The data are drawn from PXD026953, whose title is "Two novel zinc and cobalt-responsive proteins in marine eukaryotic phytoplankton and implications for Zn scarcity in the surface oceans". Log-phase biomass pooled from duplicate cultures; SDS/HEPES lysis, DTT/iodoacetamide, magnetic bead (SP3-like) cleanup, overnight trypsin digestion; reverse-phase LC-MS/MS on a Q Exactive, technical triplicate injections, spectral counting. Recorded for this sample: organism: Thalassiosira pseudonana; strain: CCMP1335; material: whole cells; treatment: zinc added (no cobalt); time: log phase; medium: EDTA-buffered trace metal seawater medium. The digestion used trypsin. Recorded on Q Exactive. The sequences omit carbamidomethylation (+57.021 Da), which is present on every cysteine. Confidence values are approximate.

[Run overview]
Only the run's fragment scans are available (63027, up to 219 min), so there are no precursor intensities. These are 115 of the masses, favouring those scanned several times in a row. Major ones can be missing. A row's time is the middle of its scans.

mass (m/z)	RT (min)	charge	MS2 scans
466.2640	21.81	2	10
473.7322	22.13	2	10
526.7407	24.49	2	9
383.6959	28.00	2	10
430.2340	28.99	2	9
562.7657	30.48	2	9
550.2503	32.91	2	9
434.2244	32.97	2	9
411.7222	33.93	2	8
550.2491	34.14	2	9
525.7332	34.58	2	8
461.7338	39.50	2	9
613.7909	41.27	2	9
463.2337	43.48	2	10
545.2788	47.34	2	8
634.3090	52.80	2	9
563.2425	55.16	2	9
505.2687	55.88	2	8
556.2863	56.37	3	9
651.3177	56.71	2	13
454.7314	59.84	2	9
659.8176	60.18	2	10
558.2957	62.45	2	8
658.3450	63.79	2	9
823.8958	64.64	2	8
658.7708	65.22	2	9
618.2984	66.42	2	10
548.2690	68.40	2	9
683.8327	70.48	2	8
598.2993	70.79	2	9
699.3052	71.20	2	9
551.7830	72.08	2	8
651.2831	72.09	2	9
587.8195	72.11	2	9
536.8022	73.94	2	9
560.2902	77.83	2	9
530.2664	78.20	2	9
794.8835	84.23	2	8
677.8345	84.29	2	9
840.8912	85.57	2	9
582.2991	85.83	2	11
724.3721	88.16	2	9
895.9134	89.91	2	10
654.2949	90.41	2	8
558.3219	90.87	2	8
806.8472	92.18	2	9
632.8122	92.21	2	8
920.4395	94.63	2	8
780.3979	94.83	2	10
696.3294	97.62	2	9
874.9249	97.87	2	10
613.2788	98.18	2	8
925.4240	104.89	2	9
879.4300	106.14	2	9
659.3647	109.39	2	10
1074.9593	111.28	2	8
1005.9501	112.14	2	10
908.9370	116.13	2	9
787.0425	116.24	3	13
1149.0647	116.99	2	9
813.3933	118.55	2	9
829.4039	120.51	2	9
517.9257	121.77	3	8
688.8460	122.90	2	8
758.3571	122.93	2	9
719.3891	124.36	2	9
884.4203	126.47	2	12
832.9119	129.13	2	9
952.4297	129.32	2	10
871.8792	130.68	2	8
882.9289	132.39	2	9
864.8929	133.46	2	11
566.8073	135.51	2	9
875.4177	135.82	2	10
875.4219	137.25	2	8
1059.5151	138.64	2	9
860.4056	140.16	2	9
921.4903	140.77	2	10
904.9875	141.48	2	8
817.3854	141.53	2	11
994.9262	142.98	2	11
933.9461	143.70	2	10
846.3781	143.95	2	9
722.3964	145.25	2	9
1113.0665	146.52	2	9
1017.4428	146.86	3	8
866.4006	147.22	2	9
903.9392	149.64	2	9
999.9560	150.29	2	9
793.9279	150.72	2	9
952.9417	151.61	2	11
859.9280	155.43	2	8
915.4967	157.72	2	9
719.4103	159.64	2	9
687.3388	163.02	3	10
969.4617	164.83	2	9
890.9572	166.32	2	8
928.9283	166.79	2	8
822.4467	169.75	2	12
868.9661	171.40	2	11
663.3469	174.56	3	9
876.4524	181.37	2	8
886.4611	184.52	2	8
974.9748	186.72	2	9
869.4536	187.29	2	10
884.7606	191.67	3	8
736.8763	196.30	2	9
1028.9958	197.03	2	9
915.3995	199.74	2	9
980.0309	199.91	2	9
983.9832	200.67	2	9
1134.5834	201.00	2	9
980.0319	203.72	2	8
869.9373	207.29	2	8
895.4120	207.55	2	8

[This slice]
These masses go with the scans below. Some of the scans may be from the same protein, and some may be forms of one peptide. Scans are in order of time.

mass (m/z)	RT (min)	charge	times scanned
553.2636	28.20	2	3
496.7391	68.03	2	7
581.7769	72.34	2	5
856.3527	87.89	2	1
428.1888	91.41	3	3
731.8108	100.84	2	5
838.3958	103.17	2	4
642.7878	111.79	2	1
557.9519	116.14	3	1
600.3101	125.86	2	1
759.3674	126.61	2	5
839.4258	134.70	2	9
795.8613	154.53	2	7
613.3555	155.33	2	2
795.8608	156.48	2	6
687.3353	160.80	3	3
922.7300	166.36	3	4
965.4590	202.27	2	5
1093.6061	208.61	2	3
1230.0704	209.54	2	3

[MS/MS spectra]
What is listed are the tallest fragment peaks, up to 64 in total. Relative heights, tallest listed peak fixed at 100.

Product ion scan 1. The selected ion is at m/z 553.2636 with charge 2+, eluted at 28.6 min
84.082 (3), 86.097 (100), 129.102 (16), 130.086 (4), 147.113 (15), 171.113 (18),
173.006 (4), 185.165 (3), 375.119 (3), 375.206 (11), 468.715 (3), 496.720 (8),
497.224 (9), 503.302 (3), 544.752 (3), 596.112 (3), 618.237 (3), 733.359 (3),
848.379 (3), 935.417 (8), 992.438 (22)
Putative peptide: IGSDDDKPMK
Estimated probability: 0.99
From: fructose-bisphosphate aldolase (THAPSDRAFT_270396, B8C0L7, Thalassiosira pseudonana)
Matched peaks: imm L/I at 86.097, y9 at 992.438, b2 at 171.113, y1-H2O at 129.102, y1 at 147.113, y3 at 375.206, y9^2+ isotope at 497.224, y9^2+ at 496.720, y8 at 935.417, y1-NH3 at 130.086, y4 at 503.302, imm K-NH3 at 84.082, y6 at 733.359, y7 at 848.379, prec-NH3^2+ at 544.752

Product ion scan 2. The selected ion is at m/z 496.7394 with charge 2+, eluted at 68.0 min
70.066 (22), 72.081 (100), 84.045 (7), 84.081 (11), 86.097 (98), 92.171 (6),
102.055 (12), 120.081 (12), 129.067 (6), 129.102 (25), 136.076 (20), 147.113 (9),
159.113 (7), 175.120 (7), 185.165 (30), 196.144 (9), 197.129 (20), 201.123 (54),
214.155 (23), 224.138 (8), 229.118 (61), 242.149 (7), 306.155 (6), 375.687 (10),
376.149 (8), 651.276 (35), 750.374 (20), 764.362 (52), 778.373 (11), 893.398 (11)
Putative peptide: VEISEEMR
Estimated probability: 0.98
From: Aconitate hydratase B (acnB, B8C3V9, Thalassiosira pseudonana)
Matched peaks: imm V at 72.081, imm L/I at 86.097, b2 at 229.118, a2 at 201.123, y6 at 764.362, y5 at 651.276, imm E at 102.055, y7 at 893.398, y1 at 175.120, imm E-H2O at 84.045, y2 at 306.155

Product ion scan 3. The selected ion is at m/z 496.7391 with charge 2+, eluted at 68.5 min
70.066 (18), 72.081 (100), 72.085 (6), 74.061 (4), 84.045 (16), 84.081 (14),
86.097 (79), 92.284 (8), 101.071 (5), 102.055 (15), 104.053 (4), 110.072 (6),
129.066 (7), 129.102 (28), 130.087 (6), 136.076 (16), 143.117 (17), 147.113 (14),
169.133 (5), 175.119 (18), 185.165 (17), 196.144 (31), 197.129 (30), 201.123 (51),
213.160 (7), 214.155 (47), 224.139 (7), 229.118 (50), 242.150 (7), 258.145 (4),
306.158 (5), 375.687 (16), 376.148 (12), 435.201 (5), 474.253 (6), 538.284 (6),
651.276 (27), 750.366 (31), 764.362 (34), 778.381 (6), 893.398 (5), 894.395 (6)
Same precursor as scan 2. Recurring here: scan 2's b2, y1, y2, y5, y6 and y7.
Putative peptide: VEISEEMR
Estimated probability: 0.99
From: Aconitate hydratase B (acnB, B8C3V9, Thalassiosira pseudonana)
Matched peaks: imm V at 72.081, imm L/I at 86.097, a2 at 201.123, b2 at 229.118, y6 at 764.362, y5 at 651.276, y1 at 175.119, imm E-H2O at 84.045, imm E at 102.055, y7 isotope at 894.395, y7 at 893.398, y3 at 435.201, y2 at 306.158, imm M at 104.053

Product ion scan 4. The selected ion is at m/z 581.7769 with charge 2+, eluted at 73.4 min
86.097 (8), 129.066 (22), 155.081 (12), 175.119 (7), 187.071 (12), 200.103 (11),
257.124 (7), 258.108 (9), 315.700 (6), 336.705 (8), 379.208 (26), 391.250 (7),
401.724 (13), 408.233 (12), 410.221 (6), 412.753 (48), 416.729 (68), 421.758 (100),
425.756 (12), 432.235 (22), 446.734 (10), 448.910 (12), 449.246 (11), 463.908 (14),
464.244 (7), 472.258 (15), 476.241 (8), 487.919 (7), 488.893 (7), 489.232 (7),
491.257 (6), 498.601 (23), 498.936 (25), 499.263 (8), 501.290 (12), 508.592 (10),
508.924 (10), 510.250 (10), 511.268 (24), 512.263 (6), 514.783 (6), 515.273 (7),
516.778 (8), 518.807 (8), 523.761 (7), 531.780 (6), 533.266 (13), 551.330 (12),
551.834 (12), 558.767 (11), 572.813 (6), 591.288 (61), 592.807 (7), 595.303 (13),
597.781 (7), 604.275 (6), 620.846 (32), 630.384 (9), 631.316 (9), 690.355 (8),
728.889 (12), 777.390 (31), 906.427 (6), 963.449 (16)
Putative peptide: AGAGESVPDGFR
Estimated probability: 0.99
From: Delta carbonic anhydrase (deltaCA, W8VYH0, Thalassiosira pseudonana)
Matched peaks: y5 at 591.288, y7 at 777.390, y3 at 379.208, b2 at 129.066, y9 at 963.449, b3 at 200.103, internal AGE at 258.108, y6 at 690.355, y1 at 175.119, b4 at 257.124, y8 at 906.427

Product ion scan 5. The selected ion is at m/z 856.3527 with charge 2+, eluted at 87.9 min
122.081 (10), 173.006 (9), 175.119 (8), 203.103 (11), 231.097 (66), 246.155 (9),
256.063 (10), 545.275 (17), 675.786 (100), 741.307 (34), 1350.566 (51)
Putative peptide: TEMPGCSLCMGNQAR
Estimated probability: 0.90
From: Aconitate hydratase B (acnB, B8C3V9, Thalassiosira pseudonana)
Matched peaks: y12^2+ at 675.786, b2 at 231.097, y12 at 1350.566, y13^2+ at 741.307, y5 at 545.275, a2 at 203.103, y2 at 246.155, y1 at 175.119

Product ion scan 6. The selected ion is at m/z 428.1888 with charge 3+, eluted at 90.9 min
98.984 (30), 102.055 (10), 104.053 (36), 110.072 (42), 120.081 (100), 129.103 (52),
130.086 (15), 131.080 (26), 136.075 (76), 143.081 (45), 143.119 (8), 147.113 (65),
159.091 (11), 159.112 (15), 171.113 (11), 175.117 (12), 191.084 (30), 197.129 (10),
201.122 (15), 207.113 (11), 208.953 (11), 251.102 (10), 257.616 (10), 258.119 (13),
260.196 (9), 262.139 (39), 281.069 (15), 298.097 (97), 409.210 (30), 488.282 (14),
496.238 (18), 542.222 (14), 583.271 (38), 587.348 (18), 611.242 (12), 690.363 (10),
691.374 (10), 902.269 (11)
Putative peptide: CHMISASSFDK
Estimated probability: 0.99
From: Delta carbonic anhydrase (deltaCA, W8VYH0, Thalassiosira pseudonana)
Matched peaks: imm F at 120.081, b2 at 298.097, y1 at 147.113, y1-H2O at 129.103, imm H at 110.072, y2 at 262.139, y5 at 583.271, imm M at 104.053, y3 at 409.210, y4 at 496.238, y1-NH3 at 130.086, internal IS at 201.122, b4 at 542.222, b5-H2O at 611.242

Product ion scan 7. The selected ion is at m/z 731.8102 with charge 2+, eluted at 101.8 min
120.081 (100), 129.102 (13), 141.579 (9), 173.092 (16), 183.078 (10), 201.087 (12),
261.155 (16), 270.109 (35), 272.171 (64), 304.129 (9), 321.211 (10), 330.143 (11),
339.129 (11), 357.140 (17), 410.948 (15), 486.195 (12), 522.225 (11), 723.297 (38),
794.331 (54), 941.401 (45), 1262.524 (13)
Putative peptide: EASSFFASDEMNK
Estimated probability: 0.90
From: Delta carbonic anhydrase (deltaCA, W8VYH0, Thalassiosira pseudonana)
Matched peaks: imm F at 120.081, y7 at 794.331, y8 at 941.401, y6 at 723.297, b3-H2O at 270.109, b4-H2O at 357.140, a2 at 173.092, y2 at 261.155, y11 at 1262.524, y1-H2O at 129.102, b2 at 201.087, b2-H2O at 183.078

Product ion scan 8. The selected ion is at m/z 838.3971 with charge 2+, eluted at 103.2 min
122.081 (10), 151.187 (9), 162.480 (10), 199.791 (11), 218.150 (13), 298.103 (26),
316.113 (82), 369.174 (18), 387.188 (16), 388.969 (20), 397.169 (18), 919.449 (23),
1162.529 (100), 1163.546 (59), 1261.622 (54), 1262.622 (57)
Putative peptide: EGEVVDQACDELIAK
Estimated probability: 0.90
From: Aconitate hydratase B (acnB, B8C3V9, Thalassiosira pseudonana)
Matched peaks: y10 at 1162.529, b3 at 316.113, y11 isotope at 1262.622, y11 at 1261.622, b3-H2O at 298.103, y8 at 919.449, b4-H2O at 397.169, y2 at 218.150

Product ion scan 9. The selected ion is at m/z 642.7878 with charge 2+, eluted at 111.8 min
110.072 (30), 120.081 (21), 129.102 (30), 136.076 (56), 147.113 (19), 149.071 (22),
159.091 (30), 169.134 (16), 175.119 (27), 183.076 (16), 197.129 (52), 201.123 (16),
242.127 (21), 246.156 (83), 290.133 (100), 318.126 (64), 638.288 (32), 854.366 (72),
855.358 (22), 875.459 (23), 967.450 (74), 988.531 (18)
Putative peptide: WMISEGYGDAR
Estimated probability: 0.99
From: Aconitate hydratase B (acnB, B8C3V9, Thalassiosira pseudonana)
Matched peaks: a2 at 290.133, y2 at 246.156, y9 at 967.450, y8 at 854.366, b2 at 318.126, imm Y at 136.076, y6 at 638.288, imm W at 159.091, y1 at 175.119, internal IS at 201.123

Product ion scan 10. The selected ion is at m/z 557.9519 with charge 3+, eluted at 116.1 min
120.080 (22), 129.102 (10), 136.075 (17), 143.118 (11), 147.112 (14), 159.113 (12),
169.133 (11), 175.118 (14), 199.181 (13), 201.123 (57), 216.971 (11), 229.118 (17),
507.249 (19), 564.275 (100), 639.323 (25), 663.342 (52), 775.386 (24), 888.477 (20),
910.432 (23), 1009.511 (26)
Putative peptide: GHPLAYVGDVVGTGSSR
Estimated probability: 0.90
From: Aconitate hydratase B (acnB, B8C3V9, Thalassiosira pseudonana)
Matched peaks: y6 at 564.275, y7 at 663.342, b10 at 1009.511, b6 at 639.323, b9 at 910.432, y5 at 507.249, imm Y at 136.075, y1 at 175.118

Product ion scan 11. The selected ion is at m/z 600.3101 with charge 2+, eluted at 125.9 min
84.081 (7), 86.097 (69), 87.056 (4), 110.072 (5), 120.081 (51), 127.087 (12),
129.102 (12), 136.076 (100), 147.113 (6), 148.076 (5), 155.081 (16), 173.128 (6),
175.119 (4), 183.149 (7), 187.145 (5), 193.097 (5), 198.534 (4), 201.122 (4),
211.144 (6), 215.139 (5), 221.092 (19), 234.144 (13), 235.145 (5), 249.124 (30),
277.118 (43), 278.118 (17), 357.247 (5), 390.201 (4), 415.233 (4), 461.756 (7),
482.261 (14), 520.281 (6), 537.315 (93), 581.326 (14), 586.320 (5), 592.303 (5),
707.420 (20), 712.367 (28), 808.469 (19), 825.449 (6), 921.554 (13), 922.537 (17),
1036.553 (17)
Putative peptide: YGGPIMVTFSK
Estimated probability: 0.99
From: fructose-bisphosphate aldolase (THAPSDRAFT_270396, B8C0L7, Thalassiosira pseudonana)
Matched peaks: imm Y at 136.076, imm L/I at 86.097, imm F at 120.081, internal TF at 249.124, y6 at 712.367, b2 at 221.092, b3 at 278.118, y10 at 1036.553, internal GP at 155.081, y5 at 581.326, y4 at 482.261, y2 at 234.144, internal GP-CO at 127.087, y1-H2O at 129.102, y8^2+ at 461.756, internal PI-CO at 183.149, imm K-NH3 at 84.081, y1 at 147.113, y7 at 825.449, internal PI at 211.144, internal VT-CO at 173.128, a2 at 193.097, y2 isotope at 235.145, internal VT at 201.122

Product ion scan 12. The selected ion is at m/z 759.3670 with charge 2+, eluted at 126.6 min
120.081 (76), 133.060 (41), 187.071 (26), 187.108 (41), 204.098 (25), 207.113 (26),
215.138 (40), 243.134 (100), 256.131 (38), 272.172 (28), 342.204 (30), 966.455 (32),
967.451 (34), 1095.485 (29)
Putative peptide: ELVMDSLVANNQAN
Estimated probability: 0.90
From: Delta carbonic anhydrase (deltaCA, W8VYH0, Thalassiosira pseudonana)
Matched peaks: b2 at 243.134, y1 at 133.060, a2 at 215.138, b3 at 342.204, y2-NH3 at 187.071, y2 at 204.098

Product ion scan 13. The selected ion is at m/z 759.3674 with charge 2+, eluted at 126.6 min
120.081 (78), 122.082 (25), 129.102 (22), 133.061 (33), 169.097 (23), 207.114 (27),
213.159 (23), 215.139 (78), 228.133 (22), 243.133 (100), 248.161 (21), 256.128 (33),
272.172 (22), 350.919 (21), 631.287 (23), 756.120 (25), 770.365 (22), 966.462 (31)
Putative peptide: ELVMDSLVANNQAN
Estimated probability: 0.60
From: Delta carbonic anhydrase (deltaCA, W8VYH0, Thalassiosira pseudonana), if the peptide is right
Matched peaks: b2 at 243.133, a2 at 215.139, y1 at 133.061, y6 at 631.287, internal LV at 213.159, b7-H2O at 770.365

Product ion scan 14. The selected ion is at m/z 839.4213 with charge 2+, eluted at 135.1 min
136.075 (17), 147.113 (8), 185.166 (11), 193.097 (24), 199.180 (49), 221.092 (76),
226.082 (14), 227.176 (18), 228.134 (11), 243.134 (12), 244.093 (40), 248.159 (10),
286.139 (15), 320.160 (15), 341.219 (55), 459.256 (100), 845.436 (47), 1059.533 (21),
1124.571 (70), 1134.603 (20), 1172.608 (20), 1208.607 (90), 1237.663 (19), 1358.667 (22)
Putative peptide: GYVGELDVGDLTPNTK
Estimated probability: 0.99
From: Delta carbonic anhydrase (deltaCA, W8VYH0, Thalassiosira pseudonana)
Matched peaks: y4 at 459.256, b2 at 221.092, y8 at 845.436, a2 at 193.097, y13 at 1358.667, y10 at 1059.533, y11 at 1172.608, imm Y at 136.075, b3 at 320.160, internal VGE at 286.139, internal EL at 243.134, y2 at 248.159, y1 at 147.113

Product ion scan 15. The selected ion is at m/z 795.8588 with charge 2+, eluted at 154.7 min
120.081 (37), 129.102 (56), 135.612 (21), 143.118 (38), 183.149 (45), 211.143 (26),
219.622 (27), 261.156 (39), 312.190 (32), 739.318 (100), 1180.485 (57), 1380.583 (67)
Putative peptide: LPTVDEYMSYMNK
Estimated probability: 0.90
From: Aconitate hydratase B (acnB, B8C3V9, Thalassiosira pseudonana)
Matched peaks: y12^2+ at 739.318, y11 at 1380.583, y1-H2O at 129.102, a2 at 183.149, y2 at 261.156, b3 at 312.190, b2 at 211.143

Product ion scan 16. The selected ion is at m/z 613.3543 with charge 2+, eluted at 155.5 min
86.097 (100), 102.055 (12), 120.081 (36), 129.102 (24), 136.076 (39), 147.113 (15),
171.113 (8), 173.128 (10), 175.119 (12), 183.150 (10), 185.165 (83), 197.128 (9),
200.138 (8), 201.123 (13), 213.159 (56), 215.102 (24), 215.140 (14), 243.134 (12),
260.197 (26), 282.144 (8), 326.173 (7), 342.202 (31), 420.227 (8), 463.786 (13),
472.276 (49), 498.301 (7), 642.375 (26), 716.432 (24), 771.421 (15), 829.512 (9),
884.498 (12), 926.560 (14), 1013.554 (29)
Putative peptide: VLEIEGLPDLK
Estimated probability: 0.99
From: Aconitate hydratase B (acnB, B8C3V9, Thalassiosira pseudonana)
Matched peaks: imm L/I at 86.097, a2 at 185.165, b2 at 213.159, y4 at 472.276, b3 at 342.202, y9 at 1013.554, y6 at 642.375, y2 at 260.197, y1-H2O at 129.102, y1 at 147.113, y7 at 771.421, internal LE-CO at 215.140, y8 at 884.498, internal LE at 243.134, imm E at 102.055, internal GL at 171.113, internal LPD at 326.173

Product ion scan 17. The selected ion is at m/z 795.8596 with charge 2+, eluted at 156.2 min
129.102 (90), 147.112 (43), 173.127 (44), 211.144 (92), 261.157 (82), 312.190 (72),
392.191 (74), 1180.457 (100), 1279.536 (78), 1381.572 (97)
Same precursor as scan 15, but 2 min later. The peaks in common include scan 15's b2, b3 and y2.
Putative peptide: LPTVDEYMSYMNK
Estimated probability: 0.99
From: Aconitate hydratase B (acnB, B8C3V9, Thalassiosira pseudonana)
Matched peaks: y9 at 1180.457, b2 at 211.144, y1-H2O at 129.102, y2 at 261.157, y10 at 1279.536, y3 at 392.191, b3 at 312.190, y1 at 147.112

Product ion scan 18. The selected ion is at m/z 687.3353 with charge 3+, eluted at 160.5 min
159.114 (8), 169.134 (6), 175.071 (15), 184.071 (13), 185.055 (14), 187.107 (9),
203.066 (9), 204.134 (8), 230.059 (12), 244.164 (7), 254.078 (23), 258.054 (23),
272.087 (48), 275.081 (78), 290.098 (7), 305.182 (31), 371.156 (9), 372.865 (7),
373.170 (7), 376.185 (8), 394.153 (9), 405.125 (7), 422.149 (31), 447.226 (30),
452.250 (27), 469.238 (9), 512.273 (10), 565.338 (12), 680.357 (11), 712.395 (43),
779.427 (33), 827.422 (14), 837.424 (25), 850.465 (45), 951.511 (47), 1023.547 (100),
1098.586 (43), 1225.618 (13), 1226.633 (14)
Putative peptide: DSSVADIFAMPVDPENKPK
Estimated probability: 0.90
From: Aconitate hydratase B (acnB, B8C3V9, Thalassiosira pseudonana)
Matched peaks: y9 at 1023.547, b3-H2O at 272.087, y6 at 712.395, a2 at 175.071, y7 at 827.422, b2-H2O at 185.055, y11 at 1225.618, y9^2+ at 512.273, internal PENK at 469.238, b4-H2O at 371.156, b2 at 203.066, internal DIF at 376.185, internal SVAD at 373.170, y2 at 244.164, b3 at 290.098
Likely also present: CNFTAVDIFTGK (2+, m/z 686.83): y2 at 204.134, b2 at 275.081, y3 at 305.182, b3 at 422.149, y4 at 452.250, y6 at 680.357, y7 at 779.427, y8 at 850.465, y9 at 951.511

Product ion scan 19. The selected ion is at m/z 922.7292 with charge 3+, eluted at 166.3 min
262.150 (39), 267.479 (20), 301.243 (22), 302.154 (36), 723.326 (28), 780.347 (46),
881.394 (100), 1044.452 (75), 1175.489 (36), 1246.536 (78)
Putative peptide: GMIVDPDM(+15.99)NMGQDVAMYTGSTTGDSR via the M+1 peak
Estimated probability: 0.40
Close rivals: GMIVDPDMNM(+15.99)GQDVAMYTGSTTGDSR via the M+1 peak (0.40)
Too few site-determining ions to place the modification firmly.
From: Delta carbonic anhydrase (deltaCA, W8VYH0, Thalassiosira pseudonana), if the peptide is right
Matched peaks, assuming the first: y9 at 881.394, y12 at 1246.536, y10 at 1044.452, y8 at 780.347, y2 at 262.150, b3 at 302.154, y11 at 1175.489, y7 at 723.326

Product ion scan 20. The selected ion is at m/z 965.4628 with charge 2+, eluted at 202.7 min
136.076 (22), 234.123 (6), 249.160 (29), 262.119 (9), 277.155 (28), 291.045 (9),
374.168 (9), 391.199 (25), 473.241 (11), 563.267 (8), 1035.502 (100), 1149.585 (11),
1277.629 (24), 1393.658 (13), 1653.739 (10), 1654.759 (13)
Putative peptide: YLNFDELPEFVEASEK
Estimated probability: 0.90
From: Aconitate hydratase B (acnB, B8C3V9, Thalassiosira pseudonana)
Matched peaks: y9 at 1035.502, a2 at 249.160, b2 at 277.155, b3 at 391.199, y11 at 1277.629, imm Y at 136.076, b14 at 1654.759, internal PEFV at 473.241, b3-NH3 at 374.168, internal NF at 262.119, y5 at 563.267, internal NF-CO at 234.123

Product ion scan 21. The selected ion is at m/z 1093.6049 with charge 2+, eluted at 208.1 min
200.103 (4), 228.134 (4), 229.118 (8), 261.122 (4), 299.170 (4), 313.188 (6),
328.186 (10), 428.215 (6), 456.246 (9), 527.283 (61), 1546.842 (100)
Putative peptide: DLVQAIPYTAIQNGLLTVEK
Estimated probability: 0.90
From: Aconitate hydratase B (acnB, B8C3V9, Thalassiosira pseudonana)
Matched peaks: y14 at 1546.842, b5 at 527.283, b3 at 328.186, b4 at 456.246, b2 at 229.118, internal QAI at 313.188, internal QA at 200.103, internal VQA at 299.170, internal VQ at 228.134, internal PY at 261.122

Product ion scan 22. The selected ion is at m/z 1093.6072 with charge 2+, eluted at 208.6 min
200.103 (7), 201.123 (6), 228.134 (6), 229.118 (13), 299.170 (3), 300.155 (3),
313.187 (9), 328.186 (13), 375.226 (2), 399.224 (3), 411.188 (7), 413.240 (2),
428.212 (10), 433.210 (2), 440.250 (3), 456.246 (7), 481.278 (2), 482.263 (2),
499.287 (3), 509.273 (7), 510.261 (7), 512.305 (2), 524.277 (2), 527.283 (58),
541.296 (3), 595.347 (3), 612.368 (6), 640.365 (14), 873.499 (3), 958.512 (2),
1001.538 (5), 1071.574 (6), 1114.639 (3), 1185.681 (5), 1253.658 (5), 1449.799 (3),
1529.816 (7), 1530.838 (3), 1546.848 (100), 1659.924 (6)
Same precursor as scan 21. The peaks in common include that scan's b2, b3, b4, b5 and y14.
Putative peptide: DLVQAIPYTAIQNGLLTVEK
Estimated probability: 0.99
From: Aconitate hydratase B (acnB, B8C3V9, Thalassiosira pseudonana)
Matched peaks: y14 at 1546.848, b5 at 527.283, b6 at 640.365, b3 at 328.186, b2 at 229.118, internal QAI at 313.187, y14-NH3 at 1529.816, b5-H2O at 509.273, b5-NH3 at 510.261, b4 at 456.246, internal QA at 200.103, y15 at 1659.924, a6 at 612.368, internal VQ at 228.134, a2 at 201.123, y11 at 1185.681, b9 at 1001.538, y13 at 1449.799, internal VQA at 299.170, a5 at 499.287, y8 at 873.499, y10 at 1114.639, internal PYTA at 433.210, y3 at 375.226

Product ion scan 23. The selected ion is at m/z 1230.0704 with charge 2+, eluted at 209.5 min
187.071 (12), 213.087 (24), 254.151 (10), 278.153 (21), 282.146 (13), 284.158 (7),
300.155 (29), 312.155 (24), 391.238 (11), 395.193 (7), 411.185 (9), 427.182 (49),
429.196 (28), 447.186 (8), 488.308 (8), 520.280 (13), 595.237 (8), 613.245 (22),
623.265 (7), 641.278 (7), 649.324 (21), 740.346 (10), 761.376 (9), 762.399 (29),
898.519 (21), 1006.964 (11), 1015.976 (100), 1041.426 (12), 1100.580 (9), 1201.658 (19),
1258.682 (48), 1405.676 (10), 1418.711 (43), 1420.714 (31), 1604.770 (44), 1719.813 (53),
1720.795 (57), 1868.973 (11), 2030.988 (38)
Putative peptide: EGIEPDVDGECGPLTQIEELMK
Estimated probability: 0.99
From: Aconitate hydratase B (acnB, B8C3V9, Thalassiosira pseudonana)
Matched peaks: y18^2+ at 1015.976, y15 at 1719.813, internal PDVD at 427.182, y11 at 1258.682, y14 at 1604.770, y12 at 1418.711, y6 at 762.399, b3 at 300.155, b4 at 429.196, internal PD at 213.087, internal PDV at 312.155, internal PDVDGE at 613.245, y5 at 649.324, y2 at 278.153, y10 at 1201.658, y4 at 520.280, b3-H2O at 282.146, b2 at 187.071, b10 at 1041.426, y3 at 391.238, y18-H2O^2+ at 1006.964, b7 at 740.346, b4-H2O at 411.185, b6 at 641.278, b6-H2O at 623.265

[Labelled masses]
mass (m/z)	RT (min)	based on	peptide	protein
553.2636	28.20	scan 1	IGSDDDKPMK	fructose-bisphosphate aldolase (B8C0L7)
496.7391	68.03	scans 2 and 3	VEISEEMR	acnB
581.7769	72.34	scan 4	AGAGESVPDGFR	deltaCA
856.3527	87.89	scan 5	TEMPGCSLCMGNQAR	acnB
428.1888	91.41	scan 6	CHMISASSFDK	deltaCA
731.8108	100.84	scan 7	EASSFFASDEMNK	deltaCA
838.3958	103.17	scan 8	EGEVVDQACDELIAK	acnB
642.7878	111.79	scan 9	WMISEGYGDAR	acnB
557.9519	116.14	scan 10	GHPLAYVGDVVGTGSSR	acnB
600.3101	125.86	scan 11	YGGPIMVTFSK	fructose-bisphosphate aldolase (B8C0L7)
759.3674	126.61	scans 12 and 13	ELVMDSLVANNQAN	deltaCA
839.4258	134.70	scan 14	GYVGELDVGDLTPNTK	deltaCA
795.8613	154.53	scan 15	LPTVDEYMSYMNK	acnB
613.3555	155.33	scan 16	VLEIEGLPDLK	acnB
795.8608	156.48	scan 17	LPTVDEYMSYMNK	acnB
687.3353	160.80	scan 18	DSSVADIFAMPVDPENKPK	acnB
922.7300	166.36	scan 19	GMIVDPDM(+15.99)NMGQDVAMYTGSTTGDSR via the M+1 peak (only a guess)	deltaCA, if the peptide is right
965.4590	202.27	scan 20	YLNFDELPEFVEASEK	acnB
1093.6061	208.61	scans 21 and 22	DLVQAIPYTAIQNGLLTVEK	acnB
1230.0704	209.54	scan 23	EGIEPDVDGECGPLTQIEELMK	acnB

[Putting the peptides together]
- Scans 1 and 11: 2 peptides of fructose-bisphosphate aldolase (THAPSDRAFT_270396, B8C0L7, Thalassiosira pseudonana). These scans cover residues 92-102 and 292-301 of its 400 residues.
- Scans 2, 3, 5, 8, 9, 10, 15, 16, 17, 18, 20, 21, 22 and 23: 11 peptides of Aconitate hydratase B (acnB, B8C3V9, Thalassiosira pseudonana). These scans cover residues 203-224, 226-242, 309-323, 360-378, 546-565, 576-586, 627-637, 763-777, 819-831 and 842-865 of its 874 residues.
- Scans 4, 6, 7, 12 and 14: 5 peptides of Delta carbonic anhydrase (deltaCA, W8VYH0, Thalassiosira pseudonana). These scans cover residues 64-76, 106-121, 169-180, 323-333 and 356-369 of its 369 residues. Scans 13 and 19 may belong here too.